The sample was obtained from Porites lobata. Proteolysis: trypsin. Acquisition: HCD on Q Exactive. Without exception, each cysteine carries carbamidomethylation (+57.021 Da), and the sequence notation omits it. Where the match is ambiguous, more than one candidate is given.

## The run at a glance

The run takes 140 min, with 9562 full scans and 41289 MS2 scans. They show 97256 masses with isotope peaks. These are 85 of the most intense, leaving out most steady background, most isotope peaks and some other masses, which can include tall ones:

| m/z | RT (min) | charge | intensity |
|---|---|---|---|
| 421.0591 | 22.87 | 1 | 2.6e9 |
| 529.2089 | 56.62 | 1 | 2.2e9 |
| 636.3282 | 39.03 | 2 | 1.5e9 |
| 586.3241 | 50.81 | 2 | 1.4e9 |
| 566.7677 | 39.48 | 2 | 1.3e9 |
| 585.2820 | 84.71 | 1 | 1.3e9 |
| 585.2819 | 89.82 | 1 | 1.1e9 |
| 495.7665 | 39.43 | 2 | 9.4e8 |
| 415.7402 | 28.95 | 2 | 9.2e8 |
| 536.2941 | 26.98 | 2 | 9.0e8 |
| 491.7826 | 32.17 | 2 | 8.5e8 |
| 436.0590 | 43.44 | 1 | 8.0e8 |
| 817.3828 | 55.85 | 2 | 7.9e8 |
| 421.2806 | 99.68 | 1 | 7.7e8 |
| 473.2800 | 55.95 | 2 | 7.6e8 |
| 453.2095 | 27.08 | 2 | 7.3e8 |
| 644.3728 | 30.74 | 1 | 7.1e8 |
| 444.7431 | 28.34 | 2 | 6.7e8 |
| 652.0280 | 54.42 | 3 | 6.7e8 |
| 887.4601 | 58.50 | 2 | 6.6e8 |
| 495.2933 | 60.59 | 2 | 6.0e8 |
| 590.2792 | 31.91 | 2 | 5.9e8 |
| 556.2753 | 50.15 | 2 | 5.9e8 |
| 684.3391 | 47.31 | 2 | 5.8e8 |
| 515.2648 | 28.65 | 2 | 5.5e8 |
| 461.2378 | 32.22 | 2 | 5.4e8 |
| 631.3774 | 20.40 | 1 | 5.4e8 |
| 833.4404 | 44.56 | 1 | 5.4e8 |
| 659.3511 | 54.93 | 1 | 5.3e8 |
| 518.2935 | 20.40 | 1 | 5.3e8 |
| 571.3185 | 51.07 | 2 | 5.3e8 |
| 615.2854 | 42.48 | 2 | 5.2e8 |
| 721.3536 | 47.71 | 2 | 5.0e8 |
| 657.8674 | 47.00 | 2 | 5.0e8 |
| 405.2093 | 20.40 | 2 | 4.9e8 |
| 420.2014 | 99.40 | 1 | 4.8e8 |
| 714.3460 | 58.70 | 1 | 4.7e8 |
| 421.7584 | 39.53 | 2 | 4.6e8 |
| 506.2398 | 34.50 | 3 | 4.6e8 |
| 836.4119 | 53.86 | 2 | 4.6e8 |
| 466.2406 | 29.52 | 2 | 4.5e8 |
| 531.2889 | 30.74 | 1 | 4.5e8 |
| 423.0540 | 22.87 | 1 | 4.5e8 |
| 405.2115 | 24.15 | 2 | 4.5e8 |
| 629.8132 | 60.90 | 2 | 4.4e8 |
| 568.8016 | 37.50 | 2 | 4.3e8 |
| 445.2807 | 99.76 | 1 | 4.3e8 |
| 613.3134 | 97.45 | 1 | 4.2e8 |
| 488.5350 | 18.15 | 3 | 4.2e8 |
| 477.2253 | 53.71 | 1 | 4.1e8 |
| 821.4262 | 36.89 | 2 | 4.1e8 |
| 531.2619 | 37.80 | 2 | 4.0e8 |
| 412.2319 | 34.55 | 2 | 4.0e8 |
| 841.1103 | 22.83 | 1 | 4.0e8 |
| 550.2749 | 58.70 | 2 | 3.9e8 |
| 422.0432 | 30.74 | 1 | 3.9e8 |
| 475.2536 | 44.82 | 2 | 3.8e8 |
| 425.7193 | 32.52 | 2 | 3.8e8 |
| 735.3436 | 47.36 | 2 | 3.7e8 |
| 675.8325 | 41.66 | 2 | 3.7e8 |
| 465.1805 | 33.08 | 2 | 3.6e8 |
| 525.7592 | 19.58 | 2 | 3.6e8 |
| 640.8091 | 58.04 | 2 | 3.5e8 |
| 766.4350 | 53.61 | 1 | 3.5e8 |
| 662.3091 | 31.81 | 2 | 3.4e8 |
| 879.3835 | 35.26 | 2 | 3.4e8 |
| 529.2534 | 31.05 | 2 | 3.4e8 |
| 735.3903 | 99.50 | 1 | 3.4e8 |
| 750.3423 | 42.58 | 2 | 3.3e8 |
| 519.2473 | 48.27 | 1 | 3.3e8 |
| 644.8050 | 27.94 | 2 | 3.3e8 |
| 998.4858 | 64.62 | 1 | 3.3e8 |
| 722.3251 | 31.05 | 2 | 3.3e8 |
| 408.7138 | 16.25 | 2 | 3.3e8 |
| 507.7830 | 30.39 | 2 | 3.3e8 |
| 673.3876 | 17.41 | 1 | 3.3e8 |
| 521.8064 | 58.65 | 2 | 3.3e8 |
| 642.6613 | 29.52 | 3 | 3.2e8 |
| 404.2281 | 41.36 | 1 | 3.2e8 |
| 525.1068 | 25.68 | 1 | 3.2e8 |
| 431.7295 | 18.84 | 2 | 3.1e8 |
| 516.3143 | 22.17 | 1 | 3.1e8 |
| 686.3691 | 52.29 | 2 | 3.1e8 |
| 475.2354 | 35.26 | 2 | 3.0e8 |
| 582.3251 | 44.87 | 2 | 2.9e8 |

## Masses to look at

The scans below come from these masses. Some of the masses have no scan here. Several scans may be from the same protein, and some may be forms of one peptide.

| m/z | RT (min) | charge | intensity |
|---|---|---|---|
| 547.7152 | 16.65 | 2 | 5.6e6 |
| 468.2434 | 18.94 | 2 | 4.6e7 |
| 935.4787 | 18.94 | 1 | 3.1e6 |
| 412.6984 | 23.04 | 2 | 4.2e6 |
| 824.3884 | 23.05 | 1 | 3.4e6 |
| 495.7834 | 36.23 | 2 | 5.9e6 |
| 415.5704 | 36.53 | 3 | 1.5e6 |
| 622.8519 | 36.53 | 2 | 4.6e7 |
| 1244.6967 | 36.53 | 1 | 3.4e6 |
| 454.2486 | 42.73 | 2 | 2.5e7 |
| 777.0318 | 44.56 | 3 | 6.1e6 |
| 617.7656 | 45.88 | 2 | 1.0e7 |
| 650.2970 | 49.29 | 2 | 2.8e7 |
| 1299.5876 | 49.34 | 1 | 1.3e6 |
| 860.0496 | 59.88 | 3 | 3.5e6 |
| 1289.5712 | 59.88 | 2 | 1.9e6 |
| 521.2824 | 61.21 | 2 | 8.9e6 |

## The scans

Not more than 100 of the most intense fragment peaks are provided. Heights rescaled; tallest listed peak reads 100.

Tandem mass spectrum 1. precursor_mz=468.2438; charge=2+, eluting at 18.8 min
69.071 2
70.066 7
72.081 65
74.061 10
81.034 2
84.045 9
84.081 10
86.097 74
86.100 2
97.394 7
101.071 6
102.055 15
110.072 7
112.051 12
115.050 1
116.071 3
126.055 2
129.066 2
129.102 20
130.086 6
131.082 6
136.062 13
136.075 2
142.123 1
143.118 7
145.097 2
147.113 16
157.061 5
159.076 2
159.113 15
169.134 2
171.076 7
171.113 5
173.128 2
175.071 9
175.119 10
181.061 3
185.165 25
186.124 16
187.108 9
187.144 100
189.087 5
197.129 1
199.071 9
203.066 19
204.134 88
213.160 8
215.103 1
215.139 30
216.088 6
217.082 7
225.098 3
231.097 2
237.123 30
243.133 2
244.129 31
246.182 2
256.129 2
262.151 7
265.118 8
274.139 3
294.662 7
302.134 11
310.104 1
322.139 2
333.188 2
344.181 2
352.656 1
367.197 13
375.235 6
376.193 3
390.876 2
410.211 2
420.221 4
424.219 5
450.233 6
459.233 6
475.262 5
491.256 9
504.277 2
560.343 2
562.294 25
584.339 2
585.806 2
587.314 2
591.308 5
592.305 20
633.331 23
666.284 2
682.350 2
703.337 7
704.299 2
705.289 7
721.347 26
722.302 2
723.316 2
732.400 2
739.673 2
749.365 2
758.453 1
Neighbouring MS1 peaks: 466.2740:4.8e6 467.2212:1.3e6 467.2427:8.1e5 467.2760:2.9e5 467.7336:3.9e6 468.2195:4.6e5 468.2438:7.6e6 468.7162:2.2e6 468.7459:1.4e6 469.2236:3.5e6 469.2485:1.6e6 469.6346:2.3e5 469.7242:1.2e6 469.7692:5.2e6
Proposed sequence: TLETASGTR, probability 0.90
Protein: Sushi, von Willebrand factor type A, EGF and pentraxin domain-containing protein 1 (PLOB_00031177, A0ABN8MTQ9)
Peaks accounted for: a2 at 187.14, immonium L/I at 86.10, b2 at 215.14, y7 at 721.35, y6 at 592.31, immonium E at 102.06, int. ETA at 302.13, a1 at 74.06, y1 at 175.12, immonium E-H2O at 84.05, y5 at 491.26, y7-H2O at 703.34, parent-H2O(2+) at 459.23, y4 at 420.22, y3 at 333.19, b3 at 344.18, b2-H2O at 197.13

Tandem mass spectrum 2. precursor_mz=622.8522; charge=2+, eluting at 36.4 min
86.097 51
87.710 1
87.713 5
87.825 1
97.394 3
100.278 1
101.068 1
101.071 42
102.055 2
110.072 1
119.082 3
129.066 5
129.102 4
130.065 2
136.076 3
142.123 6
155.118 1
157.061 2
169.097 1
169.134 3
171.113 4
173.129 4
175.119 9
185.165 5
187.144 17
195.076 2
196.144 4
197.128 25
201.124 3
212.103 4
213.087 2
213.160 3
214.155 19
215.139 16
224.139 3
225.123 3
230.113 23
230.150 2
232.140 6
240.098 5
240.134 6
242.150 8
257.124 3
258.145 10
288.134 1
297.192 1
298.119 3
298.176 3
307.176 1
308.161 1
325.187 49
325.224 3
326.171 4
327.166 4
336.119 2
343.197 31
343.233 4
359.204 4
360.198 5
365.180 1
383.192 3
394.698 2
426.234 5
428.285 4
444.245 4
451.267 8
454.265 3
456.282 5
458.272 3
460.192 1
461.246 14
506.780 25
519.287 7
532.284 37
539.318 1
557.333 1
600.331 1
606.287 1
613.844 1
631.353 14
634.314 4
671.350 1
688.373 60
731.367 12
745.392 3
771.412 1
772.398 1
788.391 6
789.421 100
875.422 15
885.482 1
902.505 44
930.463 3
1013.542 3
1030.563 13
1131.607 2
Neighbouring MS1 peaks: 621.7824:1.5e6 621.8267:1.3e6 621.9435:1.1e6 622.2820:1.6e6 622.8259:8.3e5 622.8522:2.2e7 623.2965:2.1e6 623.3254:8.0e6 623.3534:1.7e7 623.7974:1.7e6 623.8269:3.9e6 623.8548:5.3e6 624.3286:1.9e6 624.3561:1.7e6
Proposed sequence: ITQITGVATQGR, probability 0.99
Protein: Sushi, von Willebrand factor type A, EGF and pentraxin domain-containing protein 1 (PLOB_00031177, A0ABN8MTQ9)
Peaks accounted for: y8 at 789.42, y7 at 688.37, immonium L/I at 86.10, b3-H2O at 325.19, y9 at 902.51, immonium Q at 101.07, y5 at 532.28, b3 at 343.20, b2-H2O at 197.13, y10-H2O(2+) at 506.78, int. TQ at 230.11, int. QI-CO at 214.16, a2 at 187.14, b2 at 215.14, y4 at 461.25, y6 at 631.35, y10 at 1030.56, int. TGV at 258.15, y1 at 175.12, int. QI at 242.15, y2 at 232.14, int. TGV-H2O at 240.13, y3 at 360.20, b4 at 456.28, int. TQIT at 444.25, b3-NH3 at 326.17, a4 at 428.29, int. TQ-H2O at 212.10, int. VA at 171.11, y10-NH3 at 1013.54, y11 at 1131.61, parent-H2O(2+) at 613.84, y8-H2O at 771.41, b5 at 557.33, y6-H2O(2+) at 307.18, y8-NH3 at 772.40, y9-NH3 at 885.48, y7-NH3 at 671.35, b5-H2O at 539.32

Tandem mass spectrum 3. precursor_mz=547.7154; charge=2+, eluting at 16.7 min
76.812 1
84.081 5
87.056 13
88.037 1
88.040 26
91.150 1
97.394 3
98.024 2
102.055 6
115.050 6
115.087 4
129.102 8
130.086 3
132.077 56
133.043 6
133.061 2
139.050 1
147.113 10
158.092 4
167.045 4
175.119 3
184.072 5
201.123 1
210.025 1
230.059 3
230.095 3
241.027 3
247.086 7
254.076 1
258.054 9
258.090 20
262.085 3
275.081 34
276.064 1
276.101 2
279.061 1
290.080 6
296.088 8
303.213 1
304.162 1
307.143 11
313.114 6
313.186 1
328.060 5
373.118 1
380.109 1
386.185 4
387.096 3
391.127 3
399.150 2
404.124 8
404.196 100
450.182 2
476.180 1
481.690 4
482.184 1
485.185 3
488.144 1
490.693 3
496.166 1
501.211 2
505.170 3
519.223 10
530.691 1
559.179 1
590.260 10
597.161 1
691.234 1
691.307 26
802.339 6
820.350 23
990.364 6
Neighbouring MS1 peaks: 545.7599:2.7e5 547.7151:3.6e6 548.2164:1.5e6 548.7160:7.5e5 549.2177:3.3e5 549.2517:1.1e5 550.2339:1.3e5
Proposed sequence: NCETADPCK, probability 0.99
Protein: Sushi, von Willebrand factor type A, EGF and pentraxin domain-containing protein 1 (PLOB_00031177, A0ABN8MTQ9)
Peaks accounted for: y3 at 404.20, b2 at 275.08, y6 at 691.31, immonium D at 88.04, y7 at 820.35, int. PC at 258.09, a1 at 87.06, y2 at 307.14, y1 at 147.11, y4 at 519.22, y5 at 590.26, b2-NH3 at 258.05, y1-H2O at 129.10, b3 at 404.12, a2 at 247.09, y7-H2O at 802.34, int. CE at 290.08, immonium C(cam) at 133.04, immonium E at 102.06, immonium K-NH3 at 84.08, y8-H2O(2+) at 481.69, y3-H2O at 386.19, y8(2+) at 490.69, int. PC-CO at 230.10, b3-NH3 at 387.10, y1-NH3 at 130.09, int. CE-CO at 262.09, b4 at 505.17, int. CET at 391.13, y4-H2O at 501.21, int. DPC at 373.12, b4-NH3 at 488.14, y8-NH3(2+) at 482.18, b5-NH3 at 559.18, b6 at 691.23

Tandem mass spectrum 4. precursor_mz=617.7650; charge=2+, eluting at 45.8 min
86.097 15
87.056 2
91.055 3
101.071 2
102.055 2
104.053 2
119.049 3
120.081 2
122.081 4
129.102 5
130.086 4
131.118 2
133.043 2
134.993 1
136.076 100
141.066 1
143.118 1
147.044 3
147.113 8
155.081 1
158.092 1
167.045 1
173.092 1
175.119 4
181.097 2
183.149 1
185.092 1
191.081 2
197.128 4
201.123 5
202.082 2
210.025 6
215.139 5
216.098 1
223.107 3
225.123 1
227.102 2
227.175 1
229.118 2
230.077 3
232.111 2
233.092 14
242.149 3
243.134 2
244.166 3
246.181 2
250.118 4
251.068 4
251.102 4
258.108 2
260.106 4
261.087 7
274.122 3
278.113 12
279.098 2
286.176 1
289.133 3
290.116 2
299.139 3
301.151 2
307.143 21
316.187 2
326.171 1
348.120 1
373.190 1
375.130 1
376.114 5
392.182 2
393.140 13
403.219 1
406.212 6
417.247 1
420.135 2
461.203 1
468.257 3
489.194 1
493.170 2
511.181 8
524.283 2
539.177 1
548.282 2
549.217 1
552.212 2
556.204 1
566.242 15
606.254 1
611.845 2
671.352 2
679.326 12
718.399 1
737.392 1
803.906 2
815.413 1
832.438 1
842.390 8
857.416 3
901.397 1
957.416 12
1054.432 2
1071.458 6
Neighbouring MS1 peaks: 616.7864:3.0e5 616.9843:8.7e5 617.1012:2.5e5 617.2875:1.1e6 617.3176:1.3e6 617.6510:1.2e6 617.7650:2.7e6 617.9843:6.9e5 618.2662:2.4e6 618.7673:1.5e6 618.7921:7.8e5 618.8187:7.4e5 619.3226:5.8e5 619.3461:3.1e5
Proposed sequence: YNDYLCVCK, probability 0.99
Protein: Sushi, von Willebrand factor type A, EGF and pentraxin domain-containing protein 1 (PLOB_00031177, A0ABN8MTQ9)
Peaks accounted for: immonium Y at 136.08, y2 at 307.14, y4 at 566.24, immonium L/I at 86.10, b3 at 393.14, b2 at 278.11, y5 at 679.33, y7 at 957.42, y1 at 147.11, y6 at 842.39, b2-NH3 at 261.09, y3 at 406.21, y8 at 1071.46, y1-H2O at 129.10, b3-NH3 at 376.11, y1-NH3 at 130.09, a2 at 250.12, int. DY-CO at 251.10, b2-H2O at 260.11, int. LC at 274.12, int. ND at 230.08, y2-H2O at 289.13, immonium C(cam) at 133.04, int. CVC at 420.14, int. ND-CO at 202.08, int. DY at 279.10, y2-NH3 at 290.12, y8-NH3 at 1054.43, int. DYL at 392.18, int. DYLC at 552.21, immonium N at 87.06, int. LCV at 373.19, b3-H2O at 375.13, b4-NH3 at 539.18, y4-NH3 at 549.22, b4 at 556.20

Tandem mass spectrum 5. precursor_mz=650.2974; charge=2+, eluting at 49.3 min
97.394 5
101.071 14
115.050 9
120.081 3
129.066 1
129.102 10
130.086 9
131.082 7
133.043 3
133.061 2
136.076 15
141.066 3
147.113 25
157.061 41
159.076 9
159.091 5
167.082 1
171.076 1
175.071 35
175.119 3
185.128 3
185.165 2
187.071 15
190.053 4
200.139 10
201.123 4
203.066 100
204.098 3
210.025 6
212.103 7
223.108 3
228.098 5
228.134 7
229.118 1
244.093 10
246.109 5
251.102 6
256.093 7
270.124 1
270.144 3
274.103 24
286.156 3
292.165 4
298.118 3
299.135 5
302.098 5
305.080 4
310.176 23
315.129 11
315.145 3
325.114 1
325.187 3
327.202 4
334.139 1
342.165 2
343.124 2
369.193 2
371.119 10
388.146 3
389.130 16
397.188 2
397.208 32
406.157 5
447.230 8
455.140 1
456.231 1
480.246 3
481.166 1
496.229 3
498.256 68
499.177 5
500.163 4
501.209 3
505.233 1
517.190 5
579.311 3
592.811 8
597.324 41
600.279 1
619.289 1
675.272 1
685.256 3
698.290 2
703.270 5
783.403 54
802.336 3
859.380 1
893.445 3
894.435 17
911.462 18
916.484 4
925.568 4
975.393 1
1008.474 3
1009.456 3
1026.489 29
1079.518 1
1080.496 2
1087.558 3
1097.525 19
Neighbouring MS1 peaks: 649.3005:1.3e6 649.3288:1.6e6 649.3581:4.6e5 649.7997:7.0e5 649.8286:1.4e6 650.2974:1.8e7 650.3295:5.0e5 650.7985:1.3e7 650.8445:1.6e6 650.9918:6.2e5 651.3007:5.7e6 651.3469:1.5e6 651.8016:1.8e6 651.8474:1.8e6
Proposed sequence: SDADQWVTSYK, probability 0.99
Protein: Sushi, von Willebrand factor type A, EGF and pentraxin domain-containing protein 1 (PLOB_00031177, A0ABN8MTQ9)
Peaks accounted for: b2 at 203.07, y4 at 498.26, y6 at 783.40, y5 at 597.32, a2 at 175.07, y3 at 397.21, y8 at 1026.49, y1 at 147.11, b3 at 274.10, y2 at 310.18, y9 at 1097.53, y7 at 911.46, y7-NH3 at 894.44, b4 at 389.13, int. DA at 187.07, immonium Y at 136.08, immonium Q at 101.07, int. ADQ at 315.13, int. DQ at 244.09, y1-H2O at 129.10, b4-H2O at 371.12, int. DA-CO at 159.08, y1-NH3 at 130.09, y7-H2O(2+) at 447.23, b3-H2O at 256.09, int. SY at 251.10, immonium W at 159.09, b5-H2O at 499.18, b5 at 517.19, a3 at 246.11, b6 at 703.27, int. DAD at 302.10, int. VT at 201.12, y2-H2O at 292.17, b5-NH3 at 500.16, y7-H2O at 893.45, int. SY-CO at 223.11, y5-H2O at 579.31, b6-H2O at 685.26, int. ADQW at 501.21, y8-H2O at 1008.47, b7 at 802.34, y8-NH3 at 1009.46, int. WV at 286.16, int. QW at 315.15, y4-H2O at 480.25, y9-NH3 at 1080.50, y8-NH3(2+) at 505.23, a6 at 675.27, y9-H2O at 1079.52, y7(2+) at 456.23

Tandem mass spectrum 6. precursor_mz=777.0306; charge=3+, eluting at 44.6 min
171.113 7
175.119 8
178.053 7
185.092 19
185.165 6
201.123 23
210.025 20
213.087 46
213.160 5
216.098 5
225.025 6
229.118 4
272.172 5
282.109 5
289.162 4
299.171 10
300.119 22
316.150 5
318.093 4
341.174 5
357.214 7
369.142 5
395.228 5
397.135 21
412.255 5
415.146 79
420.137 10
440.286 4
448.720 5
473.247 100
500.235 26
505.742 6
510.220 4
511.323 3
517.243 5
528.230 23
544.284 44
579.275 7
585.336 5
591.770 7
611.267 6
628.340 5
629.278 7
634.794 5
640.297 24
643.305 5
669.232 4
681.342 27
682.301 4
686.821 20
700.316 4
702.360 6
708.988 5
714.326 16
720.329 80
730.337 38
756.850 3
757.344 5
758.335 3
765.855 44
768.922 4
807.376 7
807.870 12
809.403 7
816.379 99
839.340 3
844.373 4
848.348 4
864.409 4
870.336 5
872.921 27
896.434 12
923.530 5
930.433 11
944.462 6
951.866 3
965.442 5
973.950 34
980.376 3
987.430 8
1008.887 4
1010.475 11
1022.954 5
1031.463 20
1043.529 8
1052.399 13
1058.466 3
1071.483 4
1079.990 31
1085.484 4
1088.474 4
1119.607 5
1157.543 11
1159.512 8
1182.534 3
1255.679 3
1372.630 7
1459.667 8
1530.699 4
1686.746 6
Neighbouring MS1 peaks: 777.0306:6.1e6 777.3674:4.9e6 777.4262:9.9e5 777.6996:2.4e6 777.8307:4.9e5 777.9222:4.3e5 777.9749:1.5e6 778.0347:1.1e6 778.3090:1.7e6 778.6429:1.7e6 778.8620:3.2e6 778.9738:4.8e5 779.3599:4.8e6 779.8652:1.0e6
Proposed sequence: GIPDSDITASSQFNSQHAPSGGR, probability 0.99
Protein: Sushi, von Willebrand factor type A, EGF and pentraxin domain-containing protein 1 (PLOB_00031177, A0ABN8MTQ9)
Peaks accounted for: y5 at 473.25, y16(2+) at 816.38, y21(3+) at 720.33, int. PDSD at 415.15, int. PD at 213.09, y15(2+) at 765.86, y6 at 544.28, y14(2+) at 730.34, y19(2+) at 973.95, y21(2+) at 1079.99, y7 at 681.34, y17(2+) at 872.92, int. PDSDI at 528.23, int. DI-CO at 201.12, int. PDS at 300.12, y20(2+) at 1031.46, y13(2+) at 686.82, int. PS at 185.09, y9 at 896.43, y16-NH3(2+) at 807.87, y10 at 1010.48, y11 at 1157.54, y18(2+) at 930.43, y1 at 175.12, y14 at 1459.67, y11(2+) at 579.28, y16-H2O(2+) at 807.38, y8 at 809.40, int. PDSDIT at 629.28, y13 at 1372.63, b2 at 171.11, y10(2+) at 505.74, y7(2+) at 341.17, y20-NH3(2+) at 1022.95, int. SDI at 316.15, y12(2+) at 643.31, y9(2+) at 448.72, int. SQ at 216.10, y12-NH3(2+) at 634.79, y19-NH3(2+) at 965.44, int. PDS-H2O at 282.11, y15-NH3(2+) at 757.34, y17-NH3(2+) at 864.41, int. DI at 229.12, y3 at 289.16, int. DSD at 318.09, y15 at 1530.70, y21-NH3(2+) at 1071.48, y15-H2O(2+) at 756.85

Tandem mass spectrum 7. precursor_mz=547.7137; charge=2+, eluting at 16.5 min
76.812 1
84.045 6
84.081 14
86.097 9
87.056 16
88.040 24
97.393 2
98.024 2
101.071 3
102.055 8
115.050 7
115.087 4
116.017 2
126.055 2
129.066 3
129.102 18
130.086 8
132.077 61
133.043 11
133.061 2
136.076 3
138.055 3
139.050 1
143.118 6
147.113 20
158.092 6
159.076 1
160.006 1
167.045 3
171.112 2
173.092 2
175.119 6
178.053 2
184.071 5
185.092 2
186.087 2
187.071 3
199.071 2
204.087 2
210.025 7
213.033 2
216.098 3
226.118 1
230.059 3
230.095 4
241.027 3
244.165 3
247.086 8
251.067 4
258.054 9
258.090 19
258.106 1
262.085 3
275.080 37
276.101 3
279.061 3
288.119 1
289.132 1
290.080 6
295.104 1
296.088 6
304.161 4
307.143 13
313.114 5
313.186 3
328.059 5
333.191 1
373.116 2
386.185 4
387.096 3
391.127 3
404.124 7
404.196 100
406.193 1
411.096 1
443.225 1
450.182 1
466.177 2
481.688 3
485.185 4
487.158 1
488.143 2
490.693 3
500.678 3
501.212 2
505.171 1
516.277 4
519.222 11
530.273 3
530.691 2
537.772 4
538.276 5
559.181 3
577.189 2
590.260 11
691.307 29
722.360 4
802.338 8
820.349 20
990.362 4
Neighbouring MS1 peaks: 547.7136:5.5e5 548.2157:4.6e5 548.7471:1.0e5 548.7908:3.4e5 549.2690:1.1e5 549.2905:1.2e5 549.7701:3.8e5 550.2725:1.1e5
Same precursor as scan 3 and at about the same time. Recurring here: that scan's y1, y2, y3, y4, y5, y6, y7 and y8(2+).
Proposed sequence: NCETADPCK, probability 0.99
Protein: Sushi, von Willebrand factor type A, EGF and pentraxin domain-containing protein 1 (PLOB_00031177, A0ABN8MTQ9)
Peaks accounted for: y3 at 404.20, b2 at 275.08, y6 at 691.31, immonium D at 88.04, y7 at 820.35, y1 at 147.11, int. PC at 258.09, y1-H2O at 129.10, a1 at 87.06, immonium K-NH3 at 84.08, y2 at 307.14, y4 at 519.22, y5 at 590.26, immonium C(cam) at 133.04, b2-NH3 at 258.05, y1-NH3 at 130.09, immonium E at 102.06, a2 at 247.09, y7-H2O at 802.34, b3 at 404.12, immonium E-H2O at 84.05, int. CE at 290.08, int. PC-CO at 230.10, y3-H2O at 386.19, b3-NH3 at 387.10, int. CE-CO at 262.09, int. AD at 187.07, y8-H2O(2+) at 481.69, y8(2+) at 490.69, b5-NH3 at 559.18, int. CET at 391.13, b4-NH3 at 488.14, int. TA at 173.09, y4-H2O at 501.21, int. DPC at 373.12, b4-H2O at 487.16, int. AD-CO at 159.08, int. TAD at 288.12, y2-H2O at 289.13, b4 at 505.17

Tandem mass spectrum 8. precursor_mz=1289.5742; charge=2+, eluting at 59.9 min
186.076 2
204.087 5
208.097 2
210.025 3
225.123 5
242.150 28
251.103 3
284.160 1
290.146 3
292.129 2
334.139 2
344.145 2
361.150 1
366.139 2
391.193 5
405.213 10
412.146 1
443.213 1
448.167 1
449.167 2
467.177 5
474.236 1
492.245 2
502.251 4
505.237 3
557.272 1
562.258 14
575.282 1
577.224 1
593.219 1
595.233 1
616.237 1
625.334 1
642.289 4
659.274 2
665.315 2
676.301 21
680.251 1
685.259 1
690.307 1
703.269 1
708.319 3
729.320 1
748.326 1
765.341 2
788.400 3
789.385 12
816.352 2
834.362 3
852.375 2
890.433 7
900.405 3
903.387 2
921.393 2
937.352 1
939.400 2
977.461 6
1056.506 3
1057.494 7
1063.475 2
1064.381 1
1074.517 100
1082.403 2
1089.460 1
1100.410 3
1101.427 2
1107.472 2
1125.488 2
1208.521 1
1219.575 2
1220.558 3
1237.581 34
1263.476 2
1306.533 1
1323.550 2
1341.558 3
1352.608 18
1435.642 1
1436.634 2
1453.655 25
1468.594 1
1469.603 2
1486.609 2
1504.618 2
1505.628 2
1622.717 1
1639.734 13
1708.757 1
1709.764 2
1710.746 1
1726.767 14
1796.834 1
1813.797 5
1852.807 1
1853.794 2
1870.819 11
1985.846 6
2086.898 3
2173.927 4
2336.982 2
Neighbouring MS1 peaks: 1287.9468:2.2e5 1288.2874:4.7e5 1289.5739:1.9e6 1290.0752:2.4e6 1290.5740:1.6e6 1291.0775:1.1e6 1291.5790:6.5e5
Proposed sequence: LQYSTDGSSWTDYPSTLNGNTDR, probability 0.99
Protein: Sushi, von Willebrand factor type A, EGF and pentraxin domain-containing protein 1 (PLOB_00031177, A0ABN8MTQ9)
Peaks accounted for: y10 at 1074.52, y11 at 1237.58, b2 at 242.15, y13 at 1453.66, y6 at 676.30, y12 at 1352.61, y5 at 562.26, y15 at 1726.77, y14 at 1639.73, y7 at 789.39, y17 at 1870.82, b3 at 405.21, y8 at 890.43, y10-NH3 at 1057.49, y9 at 977.46, y18 at 1985.85, y3 at 391.19, int. YSTD at 467.18, b2-NH3 at 225.12, y16 at 1813.80, y20 at 2173.93, y4 at 505.24, b6 at 708.32, y2 at 290.15, int. YS at 251.10, y19 at 2086.90, b8-H2O at 834.36, y10-H2O at 1056.51, b12 at 1341.56, y11-NH3 at 1220.56, b9-H2O at 921.39, b13-H2O at 1486.61, b13 iso1 at 1505.63, b10-H2O at 1107.47, y15-H2O iso1 at 1709.76, b4 at 492.25, int. QY at 292.13, y6-NH3 at 659.27, y21 at 2336.98, b13 at 1504.62, y17-NH3 at 1853.79, b7 at 765.34, b12-H2O at 1323.55, b8 at 852.38, y13-NH3 at 1436.63, b9 at 939.40, y11-H2O at 1219.58, b10 at 1125.49, b4-H2O at 474.24, y14-NH3 at 1622.72, b6-H2O at 690.31, y13-H2O at 1435.64, int. SSW at 361.15, b11-H2O at 1208.52, b5-H2O at 575.28, y17-H2O at 1852.81, y15-H2O at 1708.76

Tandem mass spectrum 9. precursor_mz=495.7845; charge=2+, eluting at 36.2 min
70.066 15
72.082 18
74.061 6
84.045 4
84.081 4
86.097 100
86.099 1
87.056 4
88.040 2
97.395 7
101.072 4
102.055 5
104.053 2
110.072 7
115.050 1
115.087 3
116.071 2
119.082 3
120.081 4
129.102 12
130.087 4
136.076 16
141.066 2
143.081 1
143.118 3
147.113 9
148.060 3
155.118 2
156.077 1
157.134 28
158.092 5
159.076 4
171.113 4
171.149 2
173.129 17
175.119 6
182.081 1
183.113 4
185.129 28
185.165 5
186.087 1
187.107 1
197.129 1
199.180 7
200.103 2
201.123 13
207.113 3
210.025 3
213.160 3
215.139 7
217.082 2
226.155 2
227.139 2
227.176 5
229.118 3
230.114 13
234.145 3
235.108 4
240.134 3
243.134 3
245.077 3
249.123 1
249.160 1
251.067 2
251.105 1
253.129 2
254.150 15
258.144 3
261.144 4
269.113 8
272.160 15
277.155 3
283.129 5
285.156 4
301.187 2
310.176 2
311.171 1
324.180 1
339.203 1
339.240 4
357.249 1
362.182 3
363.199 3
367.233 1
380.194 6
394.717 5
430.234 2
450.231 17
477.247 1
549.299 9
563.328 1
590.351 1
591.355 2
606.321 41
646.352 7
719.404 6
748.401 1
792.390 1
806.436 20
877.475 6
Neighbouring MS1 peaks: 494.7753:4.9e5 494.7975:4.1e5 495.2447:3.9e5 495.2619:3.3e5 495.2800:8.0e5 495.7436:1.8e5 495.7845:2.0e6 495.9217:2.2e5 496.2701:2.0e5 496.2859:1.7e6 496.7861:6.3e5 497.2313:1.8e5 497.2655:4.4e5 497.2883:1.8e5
Proposed sequence: LASLGVSTSR, probability 0.99
Protein: Sushi, von Willebrand factor type A, EGF and pentraxin domain-containing protein 1 (PLOB_00031177, A0ABN8MTQ9)
Peaks accounted for: immonium L/I at 86.10, y6 at 606.32, a2 at 157.13, b2 at 185.13, y8 at 806.44, immonium V at 72.08, int. SL-CO at 173.13, y4 at 450.23, b3-H2O at 254.15, b3 at 272.16, int. SL at 201.12, y5 at 549.30, y1 at 175.12, immonium T at 74.06, y7 at 719.40, y9 at 877.48, y1-NH3 at 158.09, y8-H2O(2+) at 394.72, int. SL-H2O at 183.11, int. AS at 159.08, int. LG at 171.11, y3 at 363.20, int. SLG-H2O at 240.13, int. SLG at 258.14, int. LG-CO at 143.12, int. AS-H2O at 141.07, y9-H2O(2+) at 430.23, b4-H2O at 367.23, int. VS at 187.11

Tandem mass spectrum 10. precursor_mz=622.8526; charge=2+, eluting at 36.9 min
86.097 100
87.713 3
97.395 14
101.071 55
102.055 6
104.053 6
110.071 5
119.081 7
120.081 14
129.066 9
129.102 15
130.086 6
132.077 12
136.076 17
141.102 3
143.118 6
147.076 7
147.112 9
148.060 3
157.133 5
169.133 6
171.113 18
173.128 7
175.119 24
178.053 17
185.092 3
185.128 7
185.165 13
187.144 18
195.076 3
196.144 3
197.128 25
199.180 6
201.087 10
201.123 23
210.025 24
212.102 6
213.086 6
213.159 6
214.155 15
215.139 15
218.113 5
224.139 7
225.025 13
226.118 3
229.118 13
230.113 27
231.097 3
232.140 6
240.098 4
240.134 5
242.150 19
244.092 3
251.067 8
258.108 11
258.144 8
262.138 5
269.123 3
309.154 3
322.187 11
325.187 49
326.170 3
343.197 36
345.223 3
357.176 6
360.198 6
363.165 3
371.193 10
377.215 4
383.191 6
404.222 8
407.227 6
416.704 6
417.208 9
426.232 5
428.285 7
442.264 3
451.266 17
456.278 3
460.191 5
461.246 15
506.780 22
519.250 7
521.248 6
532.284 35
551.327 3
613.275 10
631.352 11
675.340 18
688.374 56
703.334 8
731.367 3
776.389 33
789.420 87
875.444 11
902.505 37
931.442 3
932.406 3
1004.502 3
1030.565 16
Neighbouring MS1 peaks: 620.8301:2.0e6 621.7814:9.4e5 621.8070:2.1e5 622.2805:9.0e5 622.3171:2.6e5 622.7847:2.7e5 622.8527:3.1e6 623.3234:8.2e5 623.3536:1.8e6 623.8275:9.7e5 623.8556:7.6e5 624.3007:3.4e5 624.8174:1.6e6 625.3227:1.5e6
The same precursor as scan 2 and at about the same time. The peaks in common include that scan's y3, y4, y5, y6, y7, y8, y9 and y10.
Proposed sequence: ITQITGVATQGR, probability 0.99
Protein: Sushi, von Willebrand factor type A, EGF and pentraxin domain-containing protein 1 (PLOB_00031177, A0ABN8MTQ9)
Peaks accounted for: immonium L/I at 86.10, y8 at 789.42, y7 at 688.37, immonium Q at 101.07, b3-H2O at 325.19, y9 at 902.51, b3 at 343.20, y5 at 532.28, int. TQ at 230.11, b2-H2O at 197.13, y1 at 175.12, y10-H2O(2+) at 506.78, int. QI at 242.15, a2 at 187.14, int. VA at 171.11, y10 at 1030.57, b2 at 215.14, int. QI-CO at 214.16, y4 at 461.25, y6 at 631.35, int. TGV at 258.14, a4 at 428.29, int. TQ-H2O at 212.10, y2 at 232.14, y3 at 360.20, int. VA-CO at 143.12, int. TGV-H2O at 240.13, b4 at 456.28, b3-NH3 at 326.17

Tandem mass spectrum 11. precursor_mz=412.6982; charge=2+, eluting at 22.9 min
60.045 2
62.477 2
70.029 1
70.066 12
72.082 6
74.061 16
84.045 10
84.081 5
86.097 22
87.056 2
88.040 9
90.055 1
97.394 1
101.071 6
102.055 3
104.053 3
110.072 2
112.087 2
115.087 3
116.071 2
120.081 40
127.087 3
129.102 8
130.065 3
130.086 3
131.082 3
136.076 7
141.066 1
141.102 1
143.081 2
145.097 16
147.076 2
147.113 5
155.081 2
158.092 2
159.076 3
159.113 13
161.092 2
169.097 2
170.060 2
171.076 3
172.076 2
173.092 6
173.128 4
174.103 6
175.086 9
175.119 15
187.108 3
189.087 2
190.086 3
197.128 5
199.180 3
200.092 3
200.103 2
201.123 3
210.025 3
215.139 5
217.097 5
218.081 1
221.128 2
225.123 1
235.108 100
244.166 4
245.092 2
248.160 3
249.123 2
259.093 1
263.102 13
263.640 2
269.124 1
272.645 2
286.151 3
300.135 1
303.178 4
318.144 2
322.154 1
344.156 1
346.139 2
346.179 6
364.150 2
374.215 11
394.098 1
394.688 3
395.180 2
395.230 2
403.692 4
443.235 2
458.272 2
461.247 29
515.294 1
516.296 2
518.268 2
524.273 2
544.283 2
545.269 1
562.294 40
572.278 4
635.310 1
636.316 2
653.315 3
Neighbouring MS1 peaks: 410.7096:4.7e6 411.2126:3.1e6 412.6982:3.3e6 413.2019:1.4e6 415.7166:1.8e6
Proposed sequence: DFTSAQR, probability 0.85
Protein: Sushi, von Willebrand factor type A, EGF and pentraxin domain-containing protein 1 (PLOB_00031177, A0ABN8MTQ9)
Peaks accounted for: a2 at 235.11, immonium F at 120.08, y5 at 562.29, y4 at 461.25, immonium T at 74.06, y1 at 175.12, b2 at 263.10, y3 at 374.22, immonium Q-NH3 at 84.05, a1 at 88.04, immonium Q at 101.07, y6-H2O(2+) at 346.18, y2 at 303.18, parent-H2O(2+) at 403.69, int. SA at 159.08, y2-NH3 at 286.15, int. TS-H2O at 171.08, int. SA-CO at 131.08, b3-H2O at 346.14, y5-H2O at 544.28, int. FT at 249.12, y1-NH3 at 158.09, y5-H2O(2+) at 272.65, int. AQ at 200.10, immonium R-NH3 at 112.09, b2-H2O at 245.09, int. TS at 189.09, immonium S at 60.05, int. TS-CO at 161.09, int. FT-CO at 221.13, y4-H2O at 443.24, b3 at 364.15, int. SA-H2O at 141.07, y5-NH3 at 545.27

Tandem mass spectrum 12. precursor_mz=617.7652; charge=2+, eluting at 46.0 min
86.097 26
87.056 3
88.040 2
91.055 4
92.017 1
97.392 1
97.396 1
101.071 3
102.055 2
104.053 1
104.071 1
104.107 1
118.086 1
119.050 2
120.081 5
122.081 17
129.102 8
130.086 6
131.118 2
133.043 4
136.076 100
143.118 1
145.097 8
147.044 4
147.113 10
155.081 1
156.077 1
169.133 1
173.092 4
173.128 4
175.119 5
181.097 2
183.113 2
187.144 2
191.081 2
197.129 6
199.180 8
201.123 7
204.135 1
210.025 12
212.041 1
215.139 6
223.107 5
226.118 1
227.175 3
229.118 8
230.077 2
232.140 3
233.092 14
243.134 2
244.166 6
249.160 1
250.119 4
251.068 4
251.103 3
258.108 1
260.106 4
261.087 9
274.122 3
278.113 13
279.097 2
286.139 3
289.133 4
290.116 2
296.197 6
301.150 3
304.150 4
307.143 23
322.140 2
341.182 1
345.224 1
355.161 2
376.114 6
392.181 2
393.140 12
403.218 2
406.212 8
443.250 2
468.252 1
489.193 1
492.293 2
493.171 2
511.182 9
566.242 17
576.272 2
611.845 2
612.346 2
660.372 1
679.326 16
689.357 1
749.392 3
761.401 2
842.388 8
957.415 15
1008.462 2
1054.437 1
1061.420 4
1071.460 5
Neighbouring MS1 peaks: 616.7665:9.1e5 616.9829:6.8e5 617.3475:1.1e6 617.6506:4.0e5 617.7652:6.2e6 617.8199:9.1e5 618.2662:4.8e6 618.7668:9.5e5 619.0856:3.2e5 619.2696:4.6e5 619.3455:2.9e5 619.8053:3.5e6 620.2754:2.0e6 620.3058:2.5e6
Same precursor as scan 4 and at about the same time. Recurring here: scan 4's y1, y2, y3, y4, y5, y6, y7 and y8.
Proposed sequence: YNDYLCVCK, probability 0.99
Protein: Sushi, von Willebrand factor type A, EGF and pentraxin domain-containing protein 1 (PLOB_00031177, A0ABN8MTQ9)
Peaks accounted for: immonium Y at 136.08, immonium L/I at 86.10, y2 at 307.14, y4 at 566.24, y5 at 679.33, y7 at 957.42, b2 at 278.11, b3 at 393.14, y1 at 147.11, b2-NH3 at 261.09, y3 at 406.21, y6 at 842.39, y1-H2O at 129.10, y1-NH3 at 130.09, b3-NH3 at 376.11, y8 at 1071.46, b2-H2O at 260.11, a2 at 250.12, immonium C(cam) at 133.04, y2-H2O at 289.13, int. DY-CO at 251.10, int. LC at 274.12, immonium N at 87.06, immonium D at 88.04, int. ND at 230.08, y2-NH3 at 290.12, int. DYL at 392.18, int. DY at 279.10, y8-NH3 at 1054.44

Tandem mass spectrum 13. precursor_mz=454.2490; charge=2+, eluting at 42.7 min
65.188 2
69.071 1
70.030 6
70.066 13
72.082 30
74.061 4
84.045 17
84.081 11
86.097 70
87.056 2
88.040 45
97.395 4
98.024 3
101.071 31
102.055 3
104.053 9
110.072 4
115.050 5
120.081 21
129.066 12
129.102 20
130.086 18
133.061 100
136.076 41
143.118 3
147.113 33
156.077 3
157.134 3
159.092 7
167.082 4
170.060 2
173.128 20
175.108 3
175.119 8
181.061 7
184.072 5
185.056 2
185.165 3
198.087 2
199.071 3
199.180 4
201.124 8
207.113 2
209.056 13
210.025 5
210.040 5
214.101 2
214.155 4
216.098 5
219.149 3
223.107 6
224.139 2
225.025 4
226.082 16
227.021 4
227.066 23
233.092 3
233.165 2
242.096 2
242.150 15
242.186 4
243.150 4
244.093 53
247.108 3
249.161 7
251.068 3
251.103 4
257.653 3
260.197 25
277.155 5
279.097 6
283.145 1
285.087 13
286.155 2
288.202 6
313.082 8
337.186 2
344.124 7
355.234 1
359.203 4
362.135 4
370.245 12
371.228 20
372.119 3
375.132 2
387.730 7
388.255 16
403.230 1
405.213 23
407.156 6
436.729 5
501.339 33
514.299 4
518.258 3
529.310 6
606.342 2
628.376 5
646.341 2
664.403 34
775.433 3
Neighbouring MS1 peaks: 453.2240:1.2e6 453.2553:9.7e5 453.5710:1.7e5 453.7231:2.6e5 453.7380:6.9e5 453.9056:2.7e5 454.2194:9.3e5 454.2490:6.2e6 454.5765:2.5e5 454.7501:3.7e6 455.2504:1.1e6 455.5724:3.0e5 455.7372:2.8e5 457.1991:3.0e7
Proposed sequence: DQYLQIK, probability 0.99
Protein: Sushi, von Willebrand factor type A, EGF and pentraxin domain-containing protein 1 (PLOB_00031177, A0ABN8MTQ9)
Peaks accounted for: immonium L/I at 86.10, b2 at 244.09, a1 at 88.04, immonium Y at 136.08, y5 at 664.40, y4 at 501.34, y1 at 147.11, immonium Q at 101.07, y2 at 260.20, b2-NH3 at 227.07, int. QYL at 405.21, y3-NH3 at 371.23, y1-H2O at 129.10, y1-NH3 at 130.09, immonium Q-NH3 at 84.05, b2-H2O at 226.08, y3 at 388.26, int. LQ at 242.15, y3-H2O at 370.25, immonium K-NH3 at 84.08, int. YL-CO at 249.16, b3 at 407.16, a2 at 216.10, int. YL at 277.16, y2-H2O at 242.19, int. LQ-CO at 214.16, y6-NH3 at 775.43, int. LQI at 355.23

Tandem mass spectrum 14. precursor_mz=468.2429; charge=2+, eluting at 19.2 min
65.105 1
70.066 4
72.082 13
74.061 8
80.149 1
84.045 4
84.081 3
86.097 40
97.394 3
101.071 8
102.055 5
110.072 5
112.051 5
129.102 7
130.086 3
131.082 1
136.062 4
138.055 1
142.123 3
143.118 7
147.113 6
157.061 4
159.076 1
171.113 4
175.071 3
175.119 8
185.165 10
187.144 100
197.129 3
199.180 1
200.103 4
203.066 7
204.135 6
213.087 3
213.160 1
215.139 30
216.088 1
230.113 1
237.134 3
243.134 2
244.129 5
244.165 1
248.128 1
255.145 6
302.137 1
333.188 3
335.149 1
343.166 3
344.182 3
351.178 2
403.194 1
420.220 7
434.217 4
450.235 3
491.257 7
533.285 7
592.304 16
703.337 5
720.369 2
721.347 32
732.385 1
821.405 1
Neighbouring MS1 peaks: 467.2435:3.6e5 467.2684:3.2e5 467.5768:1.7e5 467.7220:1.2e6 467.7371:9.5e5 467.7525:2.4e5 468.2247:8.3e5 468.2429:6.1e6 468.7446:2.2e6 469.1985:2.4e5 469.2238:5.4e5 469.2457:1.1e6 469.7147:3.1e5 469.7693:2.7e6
Same precursor as scan 1 and at about the same time. Shared peaks include that scan's b2, b3, y1, y3, y4, y5, y6 and y7.
Proposed sequence: TLETASGTR, probability 0.99
Protein: Sushi, von Willebrand factor type A, EGF and pentraxin domain-containing protein 1 (PLOB_00031177, A0ABN8MTQ9)
Peaks accounted for: a2 at 187.14, immonium L/I at 86.10, y7 at 721.35, b2 at 215.14, y6 at 592.30, y1 at 175.12, a1 at 74.06, y5 at 491.26, y4 at 420.22, immonium E at 102.06, y7-H2O at 703.34, immonium E-H2O at 84.05, y3 at 333.19, b2-H2O at 197.13, b3 at 344.18, int. LE at 243.13, int. AS-CO at 131.08, int. ETA at 302.14, y4-NH3 at 403.19, int. AS at 159.08

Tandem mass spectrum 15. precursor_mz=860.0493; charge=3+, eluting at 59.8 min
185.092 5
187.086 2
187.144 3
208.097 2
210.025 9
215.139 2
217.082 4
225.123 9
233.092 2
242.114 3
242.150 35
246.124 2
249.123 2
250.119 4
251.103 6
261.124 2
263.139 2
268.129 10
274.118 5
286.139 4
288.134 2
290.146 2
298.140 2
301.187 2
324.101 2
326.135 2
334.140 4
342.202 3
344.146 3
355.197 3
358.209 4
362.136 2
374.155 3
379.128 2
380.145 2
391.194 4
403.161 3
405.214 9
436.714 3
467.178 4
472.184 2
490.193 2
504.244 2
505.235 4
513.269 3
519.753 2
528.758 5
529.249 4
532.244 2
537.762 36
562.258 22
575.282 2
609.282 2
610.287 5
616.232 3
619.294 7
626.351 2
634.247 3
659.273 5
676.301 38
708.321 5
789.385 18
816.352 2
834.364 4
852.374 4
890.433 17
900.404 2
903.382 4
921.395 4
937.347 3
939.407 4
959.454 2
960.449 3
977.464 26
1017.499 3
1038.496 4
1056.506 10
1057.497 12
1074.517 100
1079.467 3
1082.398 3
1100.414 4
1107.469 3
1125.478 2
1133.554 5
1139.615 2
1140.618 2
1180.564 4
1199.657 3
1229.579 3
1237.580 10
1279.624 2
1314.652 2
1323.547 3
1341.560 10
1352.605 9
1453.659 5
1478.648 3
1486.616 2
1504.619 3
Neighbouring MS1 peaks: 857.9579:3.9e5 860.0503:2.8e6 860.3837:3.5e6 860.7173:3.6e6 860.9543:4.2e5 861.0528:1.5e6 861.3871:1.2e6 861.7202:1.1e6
Same neutral mass as scan 8, at another charge and at about the same time. Shared peaks include scan 8's y6, y7, y8, y9, y10, y11, y12 and y13.
Proposed sequence: LQYSTDGSSWTDYPSTLNGNTDR, probability 0.99
Protein: Sushi, von Willebrand factor type A, EGF and pentraxin domain-containing protein 1 (PLOB_00031177, A0ABN8MTQ9)
Peaks accounted for: y10 at 1074.52, y6 at 676.30, y10(2+) at 537.76, b2 at 242.15, y9 at 977.46, y5 at 562.26, y7 at 789.39, y8 at 890.43, y10-NH3 at 1057.50, y10-H2O at 1056.51, b12 at 1341.56, int. PST-H2O at 268.13, y11 at 1237.58, b3 at 405.21, b2-NH3 at 225.12, y12 at 1352.61, y11(2+) at 619.29, int. YS at 251.10, int. PS at 185.09, y11-H2O(2+) at 610.29, int. SW at 274.12, y13 at 1453.66, b6 at 708.32, y6-NH3 at 659.27, y10-H2O(2+) at 528.76, b9-H2O at 921.40, y10-NH3(2+) at 529.25, int. PST at 286.14, y4 at 505.24, int. TD at 217.08, b9 at 939.41, b8 at 852.37, int. YSTD at 467.18, y3 at 391.19, b8-H2O at 834.36, b13 at 1504.62, int. WTD at 403.16, y8-H2O(2+) at 436.71, b12-H2O at 1323.55, int. PSTLN at 513.27, int. TL-CO at 187.14, b10-H2O at 1107.47, y2 at 290.15, int. SWTD at 490.19, b5-H2O at 575.28, int. WT at 288.13, b10 at 1125.48, int. SW-CO at 246.12, int. YP at 261.12, int. TL at 215.14, int. TDY at 380.15, int. YS-H2O at 233.09, int. TDY-H2O at 362.14, b13-H2O at 1486.62, y9-H2O at 959.45

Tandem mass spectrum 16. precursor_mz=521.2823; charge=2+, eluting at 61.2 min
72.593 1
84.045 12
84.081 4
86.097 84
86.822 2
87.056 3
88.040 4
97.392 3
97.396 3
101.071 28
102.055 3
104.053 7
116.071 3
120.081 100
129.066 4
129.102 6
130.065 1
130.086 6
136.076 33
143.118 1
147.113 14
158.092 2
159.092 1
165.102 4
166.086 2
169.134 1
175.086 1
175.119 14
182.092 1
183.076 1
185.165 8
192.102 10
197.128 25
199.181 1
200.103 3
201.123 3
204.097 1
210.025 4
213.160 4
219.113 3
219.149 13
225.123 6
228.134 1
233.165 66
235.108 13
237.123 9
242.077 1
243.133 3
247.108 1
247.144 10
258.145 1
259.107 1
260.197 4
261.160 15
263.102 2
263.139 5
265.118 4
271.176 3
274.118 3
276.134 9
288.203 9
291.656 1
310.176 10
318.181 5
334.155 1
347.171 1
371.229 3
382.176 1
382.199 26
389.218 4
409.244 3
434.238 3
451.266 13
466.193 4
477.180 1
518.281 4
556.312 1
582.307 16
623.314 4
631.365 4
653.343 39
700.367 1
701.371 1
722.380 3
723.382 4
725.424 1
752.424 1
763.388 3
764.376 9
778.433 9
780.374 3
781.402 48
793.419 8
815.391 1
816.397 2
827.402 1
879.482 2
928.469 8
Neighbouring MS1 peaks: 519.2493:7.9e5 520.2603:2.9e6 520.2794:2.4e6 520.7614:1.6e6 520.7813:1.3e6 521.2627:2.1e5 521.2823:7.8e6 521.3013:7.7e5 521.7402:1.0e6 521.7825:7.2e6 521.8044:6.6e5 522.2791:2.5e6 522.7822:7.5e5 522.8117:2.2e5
Proposed sequence: LFQAMYLR, probability 0.99
Protein: Sushi, von Willebrand factor type A, EGF and pentraxin domain-containing protein 1 (PLOB_00031177, A0ABN8MTQ9)
Peaks accounted for: immonium F at 120.08, immonium L/I at 86.10, a2 at 233.17, y6 at 781.40, y5 at 653.34, immonium Y at 136.08, immonium Q at 101.07, y4 at 582.31, b2 at 261.16, y1 at 175.12, y3 at 451.27, immonium Q-NH3 at 84.05, int. FQ at 276.13, y6-NH3 at 764.38, y2 at 288.20, y7 at 928.47, immonium M at 104.05, b3 at 389.22, y3-NH3 at 434.24, int. QA at 200.10, y2-NH3 at 271.18, y1-NH3 at 158.09, y4(2+) at 291.66, int. FQA at 347.17

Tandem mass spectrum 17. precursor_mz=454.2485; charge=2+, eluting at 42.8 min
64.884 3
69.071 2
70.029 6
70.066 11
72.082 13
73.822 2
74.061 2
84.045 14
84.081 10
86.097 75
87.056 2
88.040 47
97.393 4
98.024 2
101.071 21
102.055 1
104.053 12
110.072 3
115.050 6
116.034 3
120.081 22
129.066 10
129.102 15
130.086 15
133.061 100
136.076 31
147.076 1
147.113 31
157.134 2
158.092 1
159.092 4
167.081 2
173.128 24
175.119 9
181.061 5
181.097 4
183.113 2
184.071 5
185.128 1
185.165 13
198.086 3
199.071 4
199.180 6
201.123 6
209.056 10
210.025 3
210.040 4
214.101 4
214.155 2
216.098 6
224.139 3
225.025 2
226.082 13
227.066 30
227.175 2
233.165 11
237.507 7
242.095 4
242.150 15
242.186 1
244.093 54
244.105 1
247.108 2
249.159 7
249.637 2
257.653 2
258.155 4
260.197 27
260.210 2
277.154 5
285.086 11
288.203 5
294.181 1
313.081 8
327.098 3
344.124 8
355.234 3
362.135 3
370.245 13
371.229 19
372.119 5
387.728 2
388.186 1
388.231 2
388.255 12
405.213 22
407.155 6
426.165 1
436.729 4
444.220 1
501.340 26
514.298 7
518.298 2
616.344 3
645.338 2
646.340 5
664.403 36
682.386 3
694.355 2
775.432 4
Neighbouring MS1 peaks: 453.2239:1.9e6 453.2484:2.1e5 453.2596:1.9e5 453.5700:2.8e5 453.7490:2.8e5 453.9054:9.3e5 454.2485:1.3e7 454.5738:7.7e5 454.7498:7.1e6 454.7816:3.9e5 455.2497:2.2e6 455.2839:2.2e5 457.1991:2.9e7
Same precursor as scan 13 and at about the same time. Recurring here: that scan's b2, b3, y1, y2, y3, y4 and y5.
Proposed sequence: DQYLQIK, probability 0.99
Protein: Sushi, von Willebrand factor type A, EGF and pentraxin domain-containing protein 1 (PLOB_00031177, A0ABN8MTQ9)
Peaks accounted for: immonium L/I at 86.10, b2 at 244.09, a1 at 88.04, y5 at 664.40, immonium Y at 136.08, y1 at 147.11, b2-NH3 at 227.07, y2 at 260.20, y4 at 501.34, int. QYL at 405.21, immonium Q at 101.07, y3-NH3 at 371.23, y1-NH3 at 130.09, y1-H2O at 129.10, int. LQ at 242.15, immonium Q-NH3 at 84.05, b2-H2O at 226.08, y3-H2O at 370.25, y3 at 388.26, immonium K-NH3 at 84.08, int. YL-CO at 249.16, b3 at 407.16, a2 at 216.10, int. YL at 277.15, y6-NH3 at 775.43, int. LQI at 355.23, int. YLQI at 518.30, int. LQ-CO at 214.16, y2-H2O at 242.19

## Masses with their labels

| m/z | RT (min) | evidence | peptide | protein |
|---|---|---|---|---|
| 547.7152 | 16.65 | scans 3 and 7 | NCETADPCK | Sushi, von Willebrand factor type A, EGF and pentraxin domain-containing protein 1 (A0ABN8MTQ9) |
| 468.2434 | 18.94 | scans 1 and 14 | TLETASGTR | Sushi, von Willebrand factor type A, EGF and pentraxin domain-containing protein 1 (A0ABN8MTQ9) |
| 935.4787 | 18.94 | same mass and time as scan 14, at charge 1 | TLETASGTR | Sushi, von Willebrand factor type A, EGF and pentraxin domain-containing protein 1 (A0ABN8MTQ9) |
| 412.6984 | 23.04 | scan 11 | DFTSAQR | Sushi, von Willebrand factor type A, EGF and pentraxin domain-containing protein 1 (A0ABN8MTQ9) |
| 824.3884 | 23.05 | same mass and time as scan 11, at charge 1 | DFTSAQR | Sushi, von Willebrand factor type A, EGF and pentraxin domain-containing protein 1 (A0ABN8MTQ9) |
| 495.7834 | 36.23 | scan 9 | LASLGVSTSR | Sushi, von Willebrand factor type A, EGF and pentraxin domain-containing protein 1 (A0ABN8MTQ9) |
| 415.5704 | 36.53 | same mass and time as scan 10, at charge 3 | ITQITGVATQGR | Sushi, von Willebrand factor type A, EGF and pentraxin domain-containing protein 1 (A0ABN8MTQ9) |
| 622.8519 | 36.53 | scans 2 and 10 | ITQITGVATQGR | Sushi, von Willebrand factor type A, EGF and pentraxin domain-containing protein 1 (A0ABN8MTQ9) |
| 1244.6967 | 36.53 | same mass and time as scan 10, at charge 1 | ITQITGVATQGR | Sushi, von Willebrand factor type A, EGF and pentraxin domain-containing protein 1 (A0ABN8MTQ9) |
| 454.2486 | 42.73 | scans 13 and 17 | DQYLQIK | Sushi, von Willebrand factor type A, EGF and pentraxin domain-containing protein 1 (A0ABN8MTQ9) |
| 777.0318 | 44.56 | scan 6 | GIPDSDITASSQFNSQHAPSGGR | Sushi, von Willebrand factor type A, EGF and pentraxin domain-containing protein 1 (A0ABN8MTQ9) |
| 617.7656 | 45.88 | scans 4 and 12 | YNDYLCVCK | Sushi, von Willebrand factor type A, EGF and pentraxin domain-containing protein 1 (A0ABN8MTQ9) |
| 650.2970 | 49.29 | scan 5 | SDADQWVTSYK | Sushi, von Willebrand factor type A, EGF and pentraxin domain-containing protein 1 (A0ABN8MTQ9) |
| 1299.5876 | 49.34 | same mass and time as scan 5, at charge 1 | SDADQWVTSYK | Sushi, von Willebrand factor type A, EGF and pentraxin domain-containing protein 1 (A0ABN8MTQ9) |
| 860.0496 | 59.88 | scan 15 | LQYSTDGSSWTDYPSTLNGNTDR | Sushi, von Willebrand factor type A, EGF and pentraxin domain-containing protein 1 (A0ABN8MTQ9) |
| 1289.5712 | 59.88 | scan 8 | LQYSTDGSSWTDYPSTLNGNTDR | Sushi, von Willebrand factor type A, EGF and pentraxin domain-containing protein 1 (A0ABN8MTQ9) |
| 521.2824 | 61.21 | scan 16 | LFQAMYLR | Sushi, von Willebrand factor type A, EGF and pentraxin domain-containing protein 1 (A0ABN8MTQ9) |

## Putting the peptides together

- Scans 1, 2, 3, 4, 5, 6, 7, 8, 9, 10, 11, 12, 13, 14, 15, 16 and 17: 11 peptides of Sushi, von Willebrand factor type A, EGF and pentraxin domain-containing protein 1 (PLOB_00031177, A0ABN8MTQ9). These scans cover residues 1652-1658, 1719-1727, 1734-1766, 1793-1799, 1803-1848, 1858-1865, 1913-1921 and 1928-1936 of its 2709 residues.